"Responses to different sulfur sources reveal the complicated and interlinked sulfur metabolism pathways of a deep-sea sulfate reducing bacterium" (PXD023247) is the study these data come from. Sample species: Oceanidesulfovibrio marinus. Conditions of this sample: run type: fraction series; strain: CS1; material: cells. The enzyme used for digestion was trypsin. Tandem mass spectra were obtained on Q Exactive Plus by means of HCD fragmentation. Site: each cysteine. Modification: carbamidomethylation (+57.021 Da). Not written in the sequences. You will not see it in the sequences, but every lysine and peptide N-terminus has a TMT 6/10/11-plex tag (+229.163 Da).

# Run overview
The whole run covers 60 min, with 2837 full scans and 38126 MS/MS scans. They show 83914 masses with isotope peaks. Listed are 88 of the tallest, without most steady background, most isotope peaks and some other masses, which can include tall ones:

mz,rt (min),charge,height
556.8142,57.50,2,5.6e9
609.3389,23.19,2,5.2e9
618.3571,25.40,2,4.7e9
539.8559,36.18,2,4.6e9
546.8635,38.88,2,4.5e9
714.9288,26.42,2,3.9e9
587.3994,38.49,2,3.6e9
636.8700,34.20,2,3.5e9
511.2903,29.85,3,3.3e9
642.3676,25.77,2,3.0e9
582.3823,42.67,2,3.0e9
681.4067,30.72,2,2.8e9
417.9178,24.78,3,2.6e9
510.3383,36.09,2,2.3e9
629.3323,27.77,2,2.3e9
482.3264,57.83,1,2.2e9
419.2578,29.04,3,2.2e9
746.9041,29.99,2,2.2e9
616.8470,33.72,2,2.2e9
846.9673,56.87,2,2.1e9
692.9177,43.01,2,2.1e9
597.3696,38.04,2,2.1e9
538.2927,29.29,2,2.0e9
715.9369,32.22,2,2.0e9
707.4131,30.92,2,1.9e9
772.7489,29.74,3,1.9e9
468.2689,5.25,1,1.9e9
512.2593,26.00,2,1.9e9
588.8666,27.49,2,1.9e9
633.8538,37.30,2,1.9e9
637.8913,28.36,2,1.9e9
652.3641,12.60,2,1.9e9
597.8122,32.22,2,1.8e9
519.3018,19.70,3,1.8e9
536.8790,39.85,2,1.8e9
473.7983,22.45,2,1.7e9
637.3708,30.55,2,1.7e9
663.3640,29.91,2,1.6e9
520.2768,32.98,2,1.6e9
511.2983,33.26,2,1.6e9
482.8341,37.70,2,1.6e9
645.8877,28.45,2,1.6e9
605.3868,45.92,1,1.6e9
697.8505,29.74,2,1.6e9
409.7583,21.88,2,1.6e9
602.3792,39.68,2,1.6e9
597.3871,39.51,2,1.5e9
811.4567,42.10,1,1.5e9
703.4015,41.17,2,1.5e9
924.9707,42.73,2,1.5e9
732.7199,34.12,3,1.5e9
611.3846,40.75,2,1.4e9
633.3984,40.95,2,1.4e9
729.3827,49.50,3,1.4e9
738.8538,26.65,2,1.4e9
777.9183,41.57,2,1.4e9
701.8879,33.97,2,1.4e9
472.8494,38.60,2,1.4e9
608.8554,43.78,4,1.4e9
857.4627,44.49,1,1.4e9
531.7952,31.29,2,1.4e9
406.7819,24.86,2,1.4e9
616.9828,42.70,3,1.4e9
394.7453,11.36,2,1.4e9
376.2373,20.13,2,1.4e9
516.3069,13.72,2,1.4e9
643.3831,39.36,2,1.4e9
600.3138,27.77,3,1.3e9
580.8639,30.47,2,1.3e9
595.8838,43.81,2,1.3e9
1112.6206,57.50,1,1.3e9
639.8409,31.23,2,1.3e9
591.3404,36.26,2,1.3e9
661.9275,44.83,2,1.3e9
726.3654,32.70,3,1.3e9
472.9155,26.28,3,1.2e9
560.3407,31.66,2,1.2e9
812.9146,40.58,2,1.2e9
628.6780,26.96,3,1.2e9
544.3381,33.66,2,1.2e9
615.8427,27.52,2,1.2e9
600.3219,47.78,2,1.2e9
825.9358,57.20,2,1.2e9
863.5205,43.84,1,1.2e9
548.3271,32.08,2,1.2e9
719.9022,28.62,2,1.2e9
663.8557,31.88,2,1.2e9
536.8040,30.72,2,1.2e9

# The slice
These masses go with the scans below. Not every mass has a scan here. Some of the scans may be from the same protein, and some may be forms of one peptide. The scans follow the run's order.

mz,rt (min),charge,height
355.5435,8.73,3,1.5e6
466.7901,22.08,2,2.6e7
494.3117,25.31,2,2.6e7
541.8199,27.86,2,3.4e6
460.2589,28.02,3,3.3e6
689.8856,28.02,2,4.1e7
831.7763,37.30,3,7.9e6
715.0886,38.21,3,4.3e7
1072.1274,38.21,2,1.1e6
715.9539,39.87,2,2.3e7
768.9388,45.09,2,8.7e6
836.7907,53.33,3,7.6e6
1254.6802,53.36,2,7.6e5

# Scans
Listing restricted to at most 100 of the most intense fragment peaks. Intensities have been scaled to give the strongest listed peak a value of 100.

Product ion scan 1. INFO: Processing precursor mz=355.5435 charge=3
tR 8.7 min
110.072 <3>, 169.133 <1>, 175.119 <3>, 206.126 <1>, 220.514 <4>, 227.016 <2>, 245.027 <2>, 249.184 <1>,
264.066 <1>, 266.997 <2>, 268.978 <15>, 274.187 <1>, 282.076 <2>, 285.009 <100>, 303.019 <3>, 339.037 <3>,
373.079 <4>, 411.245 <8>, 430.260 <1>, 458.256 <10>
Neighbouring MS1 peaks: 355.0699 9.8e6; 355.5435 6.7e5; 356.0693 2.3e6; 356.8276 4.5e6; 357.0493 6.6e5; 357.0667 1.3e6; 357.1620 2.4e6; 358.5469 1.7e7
Sequence: NNPVHVR
Estimated confidence: 98%
From: GTP 3',8-cyclase (moaA, A0ABX6NGY5)
Peak identities: 175.119 y(1); 274.187 y(2); 411.245 y(3); 206.126 y(3)^2; 458.256 b(2); 430.260 a(2); 110.072 imm H

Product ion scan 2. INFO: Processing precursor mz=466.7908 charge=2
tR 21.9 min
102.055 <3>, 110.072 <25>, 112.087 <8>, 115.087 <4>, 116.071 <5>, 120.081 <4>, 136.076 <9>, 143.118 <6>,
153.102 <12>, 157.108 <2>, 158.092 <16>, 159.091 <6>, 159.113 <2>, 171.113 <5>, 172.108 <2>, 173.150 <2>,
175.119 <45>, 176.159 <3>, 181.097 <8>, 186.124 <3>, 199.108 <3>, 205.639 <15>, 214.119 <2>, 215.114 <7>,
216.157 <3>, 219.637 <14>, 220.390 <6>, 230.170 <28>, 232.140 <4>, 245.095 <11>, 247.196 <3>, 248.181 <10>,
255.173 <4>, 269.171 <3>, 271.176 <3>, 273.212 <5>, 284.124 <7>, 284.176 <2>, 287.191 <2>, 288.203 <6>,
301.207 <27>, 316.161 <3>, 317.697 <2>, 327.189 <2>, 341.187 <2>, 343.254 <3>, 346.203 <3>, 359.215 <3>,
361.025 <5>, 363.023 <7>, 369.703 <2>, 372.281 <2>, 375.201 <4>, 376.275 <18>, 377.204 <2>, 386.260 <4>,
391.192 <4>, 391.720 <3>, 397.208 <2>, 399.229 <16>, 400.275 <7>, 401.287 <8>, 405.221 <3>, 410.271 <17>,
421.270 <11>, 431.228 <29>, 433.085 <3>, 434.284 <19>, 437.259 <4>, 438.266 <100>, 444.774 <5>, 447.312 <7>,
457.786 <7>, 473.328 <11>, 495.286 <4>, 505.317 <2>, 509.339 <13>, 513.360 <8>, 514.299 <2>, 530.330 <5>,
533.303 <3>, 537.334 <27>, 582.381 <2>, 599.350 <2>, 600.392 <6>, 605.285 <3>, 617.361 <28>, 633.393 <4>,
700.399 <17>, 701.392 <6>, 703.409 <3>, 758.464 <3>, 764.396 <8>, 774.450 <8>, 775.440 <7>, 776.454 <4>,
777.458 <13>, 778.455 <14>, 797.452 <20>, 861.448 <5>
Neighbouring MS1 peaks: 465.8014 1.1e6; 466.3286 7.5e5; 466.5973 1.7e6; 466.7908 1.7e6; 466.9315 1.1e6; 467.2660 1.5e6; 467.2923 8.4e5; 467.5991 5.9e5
Sequence: GLLSTGR
Estimated confidence: 65%
From: Uncharacterized protein (E8L03_06540, A0ABX6NE72), if the peptide is right
Peak identities: 175.119 y(1); 232.140 y(2); 533.303 y(5); 287.191 b(1); 400.275 b(2); 513.360 b(3); 600.392 b(4); 758.464 b(6); 157.108 y(1)-18; 158.092 y(1)-17; 215.114 y(2)-17; 316.161 y(3)-17; 582.381 b(4)-18; 372.281 a(2); 457.786 precursor-18^2; 112.087 imm R-17; 230.170 cleaved tag
Likely also present: AHVPM[Oxidation]SEILR/3 at m/z 466.60, with 288.203 y(2); 401.287 y(3); 438.266 b(2); 530.330 y(4); 537.334 b(3); 617.361 y(5); 764.396 y(6); 861.448 y(7)

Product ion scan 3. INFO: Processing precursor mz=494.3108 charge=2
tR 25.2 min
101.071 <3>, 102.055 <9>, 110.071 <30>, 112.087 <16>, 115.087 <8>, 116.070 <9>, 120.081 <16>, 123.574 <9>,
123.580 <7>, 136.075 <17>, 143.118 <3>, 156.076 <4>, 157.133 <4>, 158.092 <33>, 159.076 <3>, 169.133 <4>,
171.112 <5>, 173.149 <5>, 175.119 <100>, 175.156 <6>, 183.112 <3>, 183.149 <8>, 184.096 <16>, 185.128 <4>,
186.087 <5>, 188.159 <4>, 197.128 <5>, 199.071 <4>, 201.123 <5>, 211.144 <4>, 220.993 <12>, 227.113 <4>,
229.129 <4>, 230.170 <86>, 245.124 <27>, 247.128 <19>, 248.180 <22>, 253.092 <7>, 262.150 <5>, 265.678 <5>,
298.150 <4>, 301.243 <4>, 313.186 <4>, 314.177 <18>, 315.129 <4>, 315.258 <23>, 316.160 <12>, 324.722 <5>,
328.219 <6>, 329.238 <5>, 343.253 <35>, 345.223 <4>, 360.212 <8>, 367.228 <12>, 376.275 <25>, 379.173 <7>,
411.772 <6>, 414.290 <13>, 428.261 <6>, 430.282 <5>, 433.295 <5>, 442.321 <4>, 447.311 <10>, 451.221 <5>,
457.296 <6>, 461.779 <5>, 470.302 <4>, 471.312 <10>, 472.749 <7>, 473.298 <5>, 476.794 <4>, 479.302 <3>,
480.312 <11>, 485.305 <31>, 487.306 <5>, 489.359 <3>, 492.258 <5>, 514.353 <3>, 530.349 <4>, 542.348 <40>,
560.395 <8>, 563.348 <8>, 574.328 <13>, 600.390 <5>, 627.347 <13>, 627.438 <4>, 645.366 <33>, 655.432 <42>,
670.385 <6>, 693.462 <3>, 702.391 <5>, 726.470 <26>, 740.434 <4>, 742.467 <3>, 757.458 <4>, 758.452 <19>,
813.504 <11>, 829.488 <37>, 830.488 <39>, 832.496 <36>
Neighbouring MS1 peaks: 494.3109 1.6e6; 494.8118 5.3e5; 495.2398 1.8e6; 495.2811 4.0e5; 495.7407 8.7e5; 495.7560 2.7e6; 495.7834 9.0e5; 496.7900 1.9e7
Sequence: LAGALASR
Estimated confidence: 99%
From: DNA polymerase III subunit delta (E8L03_13625, A0ABX6NI58)
Peak identities: 175.119 y(1); 262.150 y(2); 574.328 y(6); 645.366 y(7); 343.253 b(1); 414.290 b(2); 471.312 b(3); 542.348 b(4); 655.432 b(5); 726.470 b(6); 813.504 b(7); 158.092 y(1)-17; 245.124 y(2)-17; 316.160 y(3)-17; 428.261 y(4)-18; 315.258 a(1); 514.353 a(4); 627.438 a(5); 485.305 precursor-18^2; 313.186 int. AGAL; 112.087 imm R-17; 230.170 cleaved tag

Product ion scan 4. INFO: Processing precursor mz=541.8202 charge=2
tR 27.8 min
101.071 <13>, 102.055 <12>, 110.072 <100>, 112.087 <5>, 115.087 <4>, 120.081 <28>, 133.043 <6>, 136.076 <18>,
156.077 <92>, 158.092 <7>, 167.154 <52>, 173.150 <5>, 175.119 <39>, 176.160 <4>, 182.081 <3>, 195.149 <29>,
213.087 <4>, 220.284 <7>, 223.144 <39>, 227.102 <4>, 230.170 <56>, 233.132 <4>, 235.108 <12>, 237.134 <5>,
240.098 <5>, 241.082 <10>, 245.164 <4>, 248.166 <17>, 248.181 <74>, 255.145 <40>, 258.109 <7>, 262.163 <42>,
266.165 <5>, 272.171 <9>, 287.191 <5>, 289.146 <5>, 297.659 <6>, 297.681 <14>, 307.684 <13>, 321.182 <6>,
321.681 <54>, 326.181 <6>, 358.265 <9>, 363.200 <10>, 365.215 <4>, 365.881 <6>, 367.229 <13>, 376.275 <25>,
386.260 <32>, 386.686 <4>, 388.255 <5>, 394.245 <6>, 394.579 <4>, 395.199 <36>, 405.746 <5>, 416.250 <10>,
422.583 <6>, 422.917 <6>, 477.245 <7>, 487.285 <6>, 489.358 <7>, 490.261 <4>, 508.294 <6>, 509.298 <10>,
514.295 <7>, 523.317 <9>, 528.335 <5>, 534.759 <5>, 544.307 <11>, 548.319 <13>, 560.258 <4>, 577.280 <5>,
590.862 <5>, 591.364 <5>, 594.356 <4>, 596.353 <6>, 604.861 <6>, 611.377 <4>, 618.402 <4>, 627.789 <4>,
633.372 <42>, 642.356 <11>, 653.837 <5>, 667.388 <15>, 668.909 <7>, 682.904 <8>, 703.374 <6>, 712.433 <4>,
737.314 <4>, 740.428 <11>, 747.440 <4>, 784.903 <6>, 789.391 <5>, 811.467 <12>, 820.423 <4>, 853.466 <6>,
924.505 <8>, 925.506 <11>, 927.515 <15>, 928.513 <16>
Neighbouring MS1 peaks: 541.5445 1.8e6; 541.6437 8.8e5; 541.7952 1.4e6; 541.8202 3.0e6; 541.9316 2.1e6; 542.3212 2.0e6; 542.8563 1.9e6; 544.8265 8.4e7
Sequence: WAGPVAPR
Estimated confidence: 90%
From: Uncharacterized protein (E8L03_06540, A0ABX6NE72)
Peak identities: 175.119 y(1); 272.171 y(2); 596.353 y(6); 667.388 y(7); 416.250 b(1); 487.285 b(2); 544.307 b(3); 740.428 b(5); 811.467 b(6); 158.092 y(1)-17; 255.145 y(2)-17; 326.181 y(3)-17; 388.255 a(1); 712.433 a(5); 112.087 imm R-17; 230.170 cleaved tag

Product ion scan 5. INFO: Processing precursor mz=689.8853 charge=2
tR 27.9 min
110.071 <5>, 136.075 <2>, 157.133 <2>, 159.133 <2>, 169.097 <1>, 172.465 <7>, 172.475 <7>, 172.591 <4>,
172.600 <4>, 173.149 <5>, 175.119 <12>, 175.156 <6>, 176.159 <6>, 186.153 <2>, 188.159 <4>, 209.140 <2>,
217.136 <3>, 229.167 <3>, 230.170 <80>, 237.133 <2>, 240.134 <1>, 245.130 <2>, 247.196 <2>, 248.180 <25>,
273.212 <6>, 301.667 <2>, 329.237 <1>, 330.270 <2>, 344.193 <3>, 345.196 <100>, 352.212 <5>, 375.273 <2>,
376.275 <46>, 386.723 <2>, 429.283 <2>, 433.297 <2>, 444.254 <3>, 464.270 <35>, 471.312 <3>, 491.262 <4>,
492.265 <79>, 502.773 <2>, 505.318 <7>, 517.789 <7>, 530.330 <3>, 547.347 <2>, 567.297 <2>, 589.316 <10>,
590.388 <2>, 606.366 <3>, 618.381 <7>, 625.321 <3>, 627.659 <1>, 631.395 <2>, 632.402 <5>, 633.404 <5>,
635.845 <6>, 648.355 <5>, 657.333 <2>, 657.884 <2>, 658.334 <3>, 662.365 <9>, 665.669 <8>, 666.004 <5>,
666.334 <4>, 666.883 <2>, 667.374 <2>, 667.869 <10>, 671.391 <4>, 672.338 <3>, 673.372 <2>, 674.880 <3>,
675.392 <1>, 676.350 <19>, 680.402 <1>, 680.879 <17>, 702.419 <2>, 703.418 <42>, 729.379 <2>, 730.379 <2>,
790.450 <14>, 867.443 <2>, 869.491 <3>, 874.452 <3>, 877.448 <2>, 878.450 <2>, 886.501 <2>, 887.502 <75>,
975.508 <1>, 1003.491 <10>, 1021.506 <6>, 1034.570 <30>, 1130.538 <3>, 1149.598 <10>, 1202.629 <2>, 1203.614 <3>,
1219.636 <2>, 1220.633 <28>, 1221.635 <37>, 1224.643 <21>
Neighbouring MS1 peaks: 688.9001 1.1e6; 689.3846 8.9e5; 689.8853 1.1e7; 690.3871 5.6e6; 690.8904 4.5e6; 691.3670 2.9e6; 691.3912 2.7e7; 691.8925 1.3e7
Sequence: DFPSPTEK
Estimated confidence: 99%
From: Cardiolipin synthase N-terminal domain-containing protein (DQK91_07070, A0A6P1ZJI0)
Peak identities: 376.275 y(1); 505.318 y(2); 606.366 y(3); 703.418 y(4); 352.212 y(4)^2; 790.450 y(5); 887.502 y(6); 444.254 y(6)^2; 1034.570 y(7); 517.789 y(7)^2; 345.196 b(1); 492.265 b(2); 589.316 b(3); 676.350 b(4); 874.452 b(6); 1003.491 b(7); 386.723 y(5)-18^2; 869.491 y(6)-18; 658.334 b(4)-18; 464.270 a(2); 648.355 a(4); 680.879 precursor-18^2; 245.130 int. FP; 230.170 cleaved tag

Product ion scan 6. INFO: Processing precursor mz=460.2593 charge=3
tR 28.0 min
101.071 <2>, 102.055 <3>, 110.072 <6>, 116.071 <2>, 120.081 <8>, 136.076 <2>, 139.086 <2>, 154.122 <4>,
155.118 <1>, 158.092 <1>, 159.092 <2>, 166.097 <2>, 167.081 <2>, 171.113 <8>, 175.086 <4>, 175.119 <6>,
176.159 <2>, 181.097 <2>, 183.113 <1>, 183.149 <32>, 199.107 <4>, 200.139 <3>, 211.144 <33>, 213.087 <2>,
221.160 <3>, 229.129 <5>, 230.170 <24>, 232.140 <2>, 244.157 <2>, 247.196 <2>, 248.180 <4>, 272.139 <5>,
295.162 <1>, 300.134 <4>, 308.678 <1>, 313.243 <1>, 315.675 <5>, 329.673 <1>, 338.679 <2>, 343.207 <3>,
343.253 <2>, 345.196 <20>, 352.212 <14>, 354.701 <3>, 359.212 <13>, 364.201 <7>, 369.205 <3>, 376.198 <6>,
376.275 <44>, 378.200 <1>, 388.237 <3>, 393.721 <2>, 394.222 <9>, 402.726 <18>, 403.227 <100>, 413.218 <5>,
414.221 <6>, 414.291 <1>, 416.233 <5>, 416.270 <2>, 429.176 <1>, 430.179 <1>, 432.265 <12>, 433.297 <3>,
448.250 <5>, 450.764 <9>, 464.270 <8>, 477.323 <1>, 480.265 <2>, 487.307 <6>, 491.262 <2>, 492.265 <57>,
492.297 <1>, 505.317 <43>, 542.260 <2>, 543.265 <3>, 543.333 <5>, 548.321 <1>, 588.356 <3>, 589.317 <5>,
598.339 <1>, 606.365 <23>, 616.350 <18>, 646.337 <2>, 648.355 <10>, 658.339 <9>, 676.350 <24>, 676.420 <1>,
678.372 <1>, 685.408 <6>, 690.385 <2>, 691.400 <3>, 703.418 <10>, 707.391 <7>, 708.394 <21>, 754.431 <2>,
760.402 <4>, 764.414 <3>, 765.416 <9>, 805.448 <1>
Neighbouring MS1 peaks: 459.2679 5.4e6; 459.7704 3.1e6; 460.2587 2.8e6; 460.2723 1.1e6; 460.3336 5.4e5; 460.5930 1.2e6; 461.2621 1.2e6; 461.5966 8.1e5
The same neutral mass as scan 5, at another charge and at about the same time. Shared peaks include that scan's b(2), b(3), b(4), y(1), y(2), y(3), y(4) and y(4)^2.
Sequence: DFPSPTEK
Estimated confidence: 99%
From: Cardiolipin synthase N-terminal domain-containing protein (DQK91_07070, A0A6P1ZJI0)
Peak identities: 376.275 y(1); 505.317 y(2); 606.365 y(3); 703.418 y(4); 352.212 y(4)^2; 345.196 b(1); 492.265 b(2); 589.317 b(3); 676.350 b(4); 487.307 y(2)-18; 244.157 y(2)-18^2; 588.356 y(3)-18; 685.408 y(4)-18; 343.207 y(4)-18^2; 658.339 b(4)-18; 464.270 a(2); 648.355 a(4); 102.055 imm E; 120.081 imm F; 230.170 cleaved tag

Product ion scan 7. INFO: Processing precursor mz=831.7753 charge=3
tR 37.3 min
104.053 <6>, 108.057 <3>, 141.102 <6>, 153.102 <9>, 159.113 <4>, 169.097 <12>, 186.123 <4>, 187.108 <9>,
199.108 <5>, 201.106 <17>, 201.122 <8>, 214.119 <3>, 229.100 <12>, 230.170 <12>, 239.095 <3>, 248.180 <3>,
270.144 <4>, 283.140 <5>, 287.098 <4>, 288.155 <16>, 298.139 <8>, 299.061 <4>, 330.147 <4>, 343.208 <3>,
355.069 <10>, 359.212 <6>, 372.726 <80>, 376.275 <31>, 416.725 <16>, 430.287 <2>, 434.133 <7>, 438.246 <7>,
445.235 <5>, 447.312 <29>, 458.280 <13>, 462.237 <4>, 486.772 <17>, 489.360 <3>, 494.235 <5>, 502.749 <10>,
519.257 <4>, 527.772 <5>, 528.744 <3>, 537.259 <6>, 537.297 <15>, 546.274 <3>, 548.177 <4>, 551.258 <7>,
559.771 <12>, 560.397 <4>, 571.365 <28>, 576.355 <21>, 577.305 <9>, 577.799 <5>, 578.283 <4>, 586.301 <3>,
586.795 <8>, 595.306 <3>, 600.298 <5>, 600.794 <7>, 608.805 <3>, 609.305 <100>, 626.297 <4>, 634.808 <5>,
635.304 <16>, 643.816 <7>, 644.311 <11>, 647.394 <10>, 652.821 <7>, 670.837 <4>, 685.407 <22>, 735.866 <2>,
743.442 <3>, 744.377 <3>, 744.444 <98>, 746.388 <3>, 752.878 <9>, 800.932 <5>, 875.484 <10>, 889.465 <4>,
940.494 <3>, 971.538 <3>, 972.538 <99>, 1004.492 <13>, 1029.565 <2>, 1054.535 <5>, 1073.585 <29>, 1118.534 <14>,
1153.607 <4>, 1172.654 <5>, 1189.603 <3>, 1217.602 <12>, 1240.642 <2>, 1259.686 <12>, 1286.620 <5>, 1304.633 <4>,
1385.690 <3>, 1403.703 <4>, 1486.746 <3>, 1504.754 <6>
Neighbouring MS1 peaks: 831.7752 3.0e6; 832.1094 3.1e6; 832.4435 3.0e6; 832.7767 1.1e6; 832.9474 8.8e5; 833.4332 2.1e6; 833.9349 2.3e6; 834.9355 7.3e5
Sequence: unknown

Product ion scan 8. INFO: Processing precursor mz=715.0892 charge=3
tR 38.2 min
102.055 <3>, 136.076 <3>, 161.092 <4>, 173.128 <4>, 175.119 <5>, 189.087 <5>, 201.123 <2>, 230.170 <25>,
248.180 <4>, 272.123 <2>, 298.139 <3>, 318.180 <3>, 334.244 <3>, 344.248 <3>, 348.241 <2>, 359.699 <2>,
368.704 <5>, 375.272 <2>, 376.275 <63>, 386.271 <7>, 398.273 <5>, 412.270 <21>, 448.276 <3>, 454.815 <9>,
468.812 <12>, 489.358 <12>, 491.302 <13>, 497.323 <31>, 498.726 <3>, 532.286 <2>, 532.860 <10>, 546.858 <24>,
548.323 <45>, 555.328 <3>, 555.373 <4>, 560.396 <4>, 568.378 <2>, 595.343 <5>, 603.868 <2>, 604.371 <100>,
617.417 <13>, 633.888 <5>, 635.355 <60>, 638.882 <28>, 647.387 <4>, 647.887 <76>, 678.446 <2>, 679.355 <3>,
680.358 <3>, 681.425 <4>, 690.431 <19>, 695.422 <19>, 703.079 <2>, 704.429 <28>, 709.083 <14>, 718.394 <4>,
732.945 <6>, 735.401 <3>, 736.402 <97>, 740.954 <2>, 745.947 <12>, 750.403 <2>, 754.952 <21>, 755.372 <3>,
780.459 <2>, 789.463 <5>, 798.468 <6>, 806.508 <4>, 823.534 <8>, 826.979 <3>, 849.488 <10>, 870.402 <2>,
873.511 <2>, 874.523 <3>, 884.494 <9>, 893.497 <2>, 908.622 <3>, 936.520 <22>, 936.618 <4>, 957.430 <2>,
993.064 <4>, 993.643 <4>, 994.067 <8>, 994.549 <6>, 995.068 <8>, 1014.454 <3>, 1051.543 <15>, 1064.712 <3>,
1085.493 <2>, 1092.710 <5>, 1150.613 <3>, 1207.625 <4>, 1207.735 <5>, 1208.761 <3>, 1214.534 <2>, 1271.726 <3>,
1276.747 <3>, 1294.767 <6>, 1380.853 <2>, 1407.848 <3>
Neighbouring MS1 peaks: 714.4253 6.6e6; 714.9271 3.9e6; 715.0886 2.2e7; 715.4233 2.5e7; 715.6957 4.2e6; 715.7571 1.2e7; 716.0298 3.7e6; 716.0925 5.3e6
Sequence: RPVIQIGVDSITSGDK
Estimated confidence: 99%
From: Adenine phosphoribosyltransferase (DQK91_09160, A0A6P1ZHH6)
Peak identities: 376.275 y(1); 491.302 y(2); 548.323 y(3); 635.355 y(4); 318.180 y(4)^2; 736.402 y(5); 368.704 y(5)^2; 849.488 y(6); 936.520 y(7); 1051.543 y(8); 1150.613 y(9); 1207.625 y(10); 386.271 b(1); 348.241 b(4)^2; 823.534 b(5); 412.270 b(5)^2; 936.618 b(6); 468.812 b(6)^2; 993.643 b(7); 497.323 b(7)^2; 1092.710 b(8); 546.858 b(8)^2; 1207.735 b(9); 604.371 b(9)^2; 1294.767 b(10); 647.887 b(10)^2; 1407.848 b(11); 704.429 b(11)^2; 754.952 b(12)^2; 798.468 b(13)^2; 826.979 b(14)^2; 884.494 b(15)^2; 718.394 y(5)-18; 359.699 y(5)-18^2; 678.446 b(4)-17; 806.508 b(5)-17; 1276.747 b(10)-18; 638.882 b(10)-18^2; 695.422 b(11)-18^2; 745.947 b(12)-18^2; 789.463 b(13)-18^2; 908.622 a(6); 1064.712 a(8); 709.083 precursor-18^3; 161.092 int. TS-28; 173.128 int. SI-28; 189.087 int. TS; 201.123 int. SI; 272.123 int. GVD; 230.170 cleaved tag

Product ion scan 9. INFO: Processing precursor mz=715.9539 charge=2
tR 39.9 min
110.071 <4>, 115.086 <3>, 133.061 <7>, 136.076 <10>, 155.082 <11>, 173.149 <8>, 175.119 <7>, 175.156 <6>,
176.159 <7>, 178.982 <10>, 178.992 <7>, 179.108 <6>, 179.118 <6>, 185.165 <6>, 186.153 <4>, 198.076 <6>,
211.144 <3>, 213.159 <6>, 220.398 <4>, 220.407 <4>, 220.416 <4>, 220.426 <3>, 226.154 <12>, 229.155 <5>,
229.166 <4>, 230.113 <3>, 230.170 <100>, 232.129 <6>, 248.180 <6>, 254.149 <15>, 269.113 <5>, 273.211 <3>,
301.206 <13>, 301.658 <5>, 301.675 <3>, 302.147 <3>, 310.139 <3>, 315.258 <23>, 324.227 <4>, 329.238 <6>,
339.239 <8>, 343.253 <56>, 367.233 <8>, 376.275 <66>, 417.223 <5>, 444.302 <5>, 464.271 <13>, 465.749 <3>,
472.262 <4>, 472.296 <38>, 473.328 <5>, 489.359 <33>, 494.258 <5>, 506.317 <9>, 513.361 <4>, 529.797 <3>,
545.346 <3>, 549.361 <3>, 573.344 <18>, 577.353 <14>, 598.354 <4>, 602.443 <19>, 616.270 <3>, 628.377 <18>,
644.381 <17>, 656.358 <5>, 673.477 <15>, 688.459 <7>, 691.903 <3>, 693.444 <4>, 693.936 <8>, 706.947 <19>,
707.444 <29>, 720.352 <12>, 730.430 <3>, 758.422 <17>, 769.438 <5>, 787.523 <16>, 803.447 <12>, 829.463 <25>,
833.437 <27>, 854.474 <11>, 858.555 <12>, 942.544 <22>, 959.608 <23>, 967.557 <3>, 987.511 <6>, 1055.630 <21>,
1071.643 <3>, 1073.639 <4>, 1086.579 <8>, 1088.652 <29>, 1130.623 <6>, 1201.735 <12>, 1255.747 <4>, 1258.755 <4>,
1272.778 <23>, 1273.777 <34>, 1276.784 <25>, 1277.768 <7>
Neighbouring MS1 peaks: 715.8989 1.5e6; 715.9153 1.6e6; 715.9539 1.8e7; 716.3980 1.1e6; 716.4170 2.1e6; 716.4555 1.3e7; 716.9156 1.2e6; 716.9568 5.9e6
Sequence: IETANALLK
Estimated confidence: 99%
From: DNA polymerase III subunit delta (E8L03_13625, A0ABX6NI58)
Peak identities: 376.275 y(1); 489.359 y(2); 602.443 y(3); 673.477 y(4); 787.523 y(5); 858.555 y(6); 959.608 y(7); 1088.652 y(8); 343.253 b(1); 472.296 b(2); 573.344 b(3); 644.381 b(4); 758.422 b(5); 829.463 b(6); 942.544 b(7); 1055.630 b(8); 315.258 a(1); 444.302 a(2); 545.346 a(3); 730.430 a(5); 706.947 precursor-18^2; 707.444 precursor-17^2; 230.170 cleaved tag

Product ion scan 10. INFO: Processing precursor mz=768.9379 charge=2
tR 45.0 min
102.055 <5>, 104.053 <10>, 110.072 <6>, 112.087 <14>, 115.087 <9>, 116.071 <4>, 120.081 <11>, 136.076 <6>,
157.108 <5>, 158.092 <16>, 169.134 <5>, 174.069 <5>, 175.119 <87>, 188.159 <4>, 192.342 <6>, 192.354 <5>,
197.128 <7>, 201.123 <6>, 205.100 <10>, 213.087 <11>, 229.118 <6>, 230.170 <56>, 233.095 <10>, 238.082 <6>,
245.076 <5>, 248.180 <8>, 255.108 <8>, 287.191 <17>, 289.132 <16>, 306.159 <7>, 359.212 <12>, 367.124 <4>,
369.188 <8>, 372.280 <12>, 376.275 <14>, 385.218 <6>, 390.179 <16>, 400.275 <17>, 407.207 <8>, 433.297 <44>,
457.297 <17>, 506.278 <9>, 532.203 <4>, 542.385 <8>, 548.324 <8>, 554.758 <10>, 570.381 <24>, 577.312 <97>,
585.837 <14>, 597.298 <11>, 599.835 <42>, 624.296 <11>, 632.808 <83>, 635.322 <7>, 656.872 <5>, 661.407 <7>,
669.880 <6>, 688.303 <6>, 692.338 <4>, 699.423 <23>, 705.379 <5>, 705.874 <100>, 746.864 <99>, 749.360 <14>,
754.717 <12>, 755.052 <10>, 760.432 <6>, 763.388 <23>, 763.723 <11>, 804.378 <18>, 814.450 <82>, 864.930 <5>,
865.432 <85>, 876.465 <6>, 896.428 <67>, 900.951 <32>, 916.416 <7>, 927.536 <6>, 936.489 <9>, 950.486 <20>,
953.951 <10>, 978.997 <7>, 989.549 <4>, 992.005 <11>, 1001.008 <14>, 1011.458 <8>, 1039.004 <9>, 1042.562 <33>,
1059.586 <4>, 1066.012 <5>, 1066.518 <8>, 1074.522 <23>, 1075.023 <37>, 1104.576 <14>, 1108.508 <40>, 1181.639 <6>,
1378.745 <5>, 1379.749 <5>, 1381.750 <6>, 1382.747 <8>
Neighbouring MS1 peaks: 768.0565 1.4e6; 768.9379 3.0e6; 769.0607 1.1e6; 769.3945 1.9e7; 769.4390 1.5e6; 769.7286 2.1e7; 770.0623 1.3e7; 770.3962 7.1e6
Sequence: EFEQLLDGK
Estimated confidence: 90%
From: Uncharacterized protein (E8L03_06540, A0ABX6NE72)
Peak identities: 376.275 y(1); 433.297 y(2); 548.324 y(3); 661.407 y(4); 359.212 b(1); 506.278 b(2); 635.322 b(3); 763.388 b(4); 876.465 b(5); 989.549 b(6); 1104.576 b(7); 102.055 imm E; 120.081 imm F; 230.170 cleaved tag

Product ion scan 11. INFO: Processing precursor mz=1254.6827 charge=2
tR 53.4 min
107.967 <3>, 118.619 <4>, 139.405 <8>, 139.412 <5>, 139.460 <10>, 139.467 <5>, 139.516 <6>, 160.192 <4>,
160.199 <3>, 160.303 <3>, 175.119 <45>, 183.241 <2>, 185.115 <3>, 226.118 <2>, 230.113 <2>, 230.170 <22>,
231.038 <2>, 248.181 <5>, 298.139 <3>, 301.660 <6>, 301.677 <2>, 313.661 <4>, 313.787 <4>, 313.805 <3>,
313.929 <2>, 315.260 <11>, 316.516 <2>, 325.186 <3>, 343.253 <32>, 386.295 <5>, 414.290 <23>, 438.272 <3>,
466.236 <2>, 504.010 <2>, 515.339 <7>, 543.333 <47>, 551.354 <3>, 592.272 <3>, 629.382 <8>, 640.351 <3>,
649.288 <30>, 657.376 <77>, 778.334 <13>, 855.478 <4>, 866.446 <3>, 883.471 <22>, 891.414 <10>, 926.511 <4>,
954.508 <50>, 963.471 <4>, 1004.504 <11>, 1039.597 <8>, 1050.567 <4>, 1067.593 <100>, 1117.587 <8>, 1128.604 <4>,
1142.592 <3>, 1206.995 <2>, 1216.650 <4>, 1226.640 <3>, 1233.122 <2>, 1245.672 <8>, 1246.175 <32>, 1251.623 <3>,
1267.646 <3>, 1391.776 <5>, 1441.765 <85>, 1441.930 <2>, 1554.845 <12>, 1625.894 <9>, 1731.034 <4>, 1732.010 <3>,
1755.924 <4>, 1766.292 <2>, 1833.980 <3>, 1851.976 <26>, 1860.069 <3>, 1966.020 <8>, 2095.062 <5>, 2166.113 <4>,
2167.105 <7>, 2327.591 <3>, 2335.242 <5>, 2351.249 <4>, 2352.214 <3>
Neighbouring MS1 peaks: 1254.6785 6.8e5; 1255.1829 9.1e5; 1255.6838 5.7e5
Sequence: LAENPEAIPQVILLEGGSASDR
Estimated confidence: 99%
From: DNA polymerase III subunit delta (E8L03_13625, A0ABX6NI58)
Peak identities: 175.119 y(1); 592.272 y(6); 649.288 y(7); 778.334 y(8); 891.414 y(9); 1004.504 y(10); 1117.587 y(11); 1216.650 y(12); 1441.765 y(14); 1554.845 y(15); 1625.894 y(16); 1851.976 y(18); 1966.020 y(19); 2095.062 y(20); 2166.113 y(21); 343.253 b(1); 414.290 b(2); 543.333 b(3); 657.376 b(4); 883.471 b(6); 954.508 b(7); 1067.593 b(8); 1391.776 b(11); 1731.034 b(14); 1860.069 b(15); 1833.980 y(18)-18; 640.351 b(4)-17; 866.446 b(6)-17; 1050.567 b(8)-17; 315.260 a(1); 386.295 a(2); 515.339 a(3); 629.382 a(4); 855.478 a(6); 926.511 a(7); 1039.597 a(8); 1245.672 precursor-18^2; 1246.175 precursor-17^2; 226.118 int. PQ; 298.139 int. PEA; 325.186 int. PQV; 438.272 int. IPQV; 551.354 int. PQVIL; 230.170 cleaved tag; 2167.105 y(21)+i

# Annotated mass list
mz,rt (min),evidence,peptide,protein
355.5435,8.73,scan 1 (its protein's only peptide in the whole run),NNPVHVR,moaA (rests on one peptide)
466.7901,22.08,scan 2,GLLSTGR (uncertain),"Uncharacterized protein (A0ABX6NE72), if the peptide is right"
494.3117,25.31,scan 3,LAGALASR,DNA polymerase III subunit delta (A0ABX6NI58)
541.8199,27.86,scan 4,WAGPVAPR,Uncharacterized protein (A0ABX6NE72)
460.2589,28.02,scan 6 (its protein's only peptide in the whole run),DFPSPTEK,Cardiolipin synthase N-terminal domain-containing protein (A0A6P1ZJI0) (rests on one peptide)
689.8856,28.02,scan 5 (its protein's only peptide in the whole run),DFPSPTEK,Cardiolipin synthase N-terminal domain-containing protein (A0A6P1ZJI0) (rests on one peptide)
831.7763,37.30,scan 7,no label,-
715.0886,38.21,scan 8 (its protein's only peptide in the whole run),RPVIQIGVDSITSGDK,Adenine phosphoribosyltransferase (A0A6P1ZHH6) (rests on one peptide)
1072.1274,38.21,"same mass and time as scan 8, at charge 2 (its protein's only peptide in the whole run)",RPVIQIGVDSITSGDK,Adenine phosphoribosyltransferase (A0A6P1ZHH6) (rests on one peptide)
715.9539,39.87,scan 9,IETANALLK,DNA polymerase III subunit delta (A0ABX6NI58)
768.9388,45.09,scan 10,EFEQLLDGK,Uncharacterized protein (A0ABX6NE72)
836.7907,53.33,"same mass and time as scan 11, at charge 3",LAENPEAIPQVILLEGGSASDR,DNA polymerase III subunit delta (A0ABX6NI58)
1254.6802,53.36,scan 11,LAENPEAIPQVILLEGGSASDR,DNA polymerase III subunit delta (A0ABX6NI58)

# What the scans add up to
- Scans 3, 9 and 11: 3 peptides of DNA polymerase III subunit delta (E8L03_13625, A0ABX6NI58). These scans cover residues 46-67, 174-182 and 290-297 of its 348 residues.
- Scans 4 and 10: 2 peptides of Uncharacterized protein (E8L03_06540, A0ABX6NE72). These scans cover residues 5-13 and 96-103 of its 111 residues. Scan 2 may belong here too.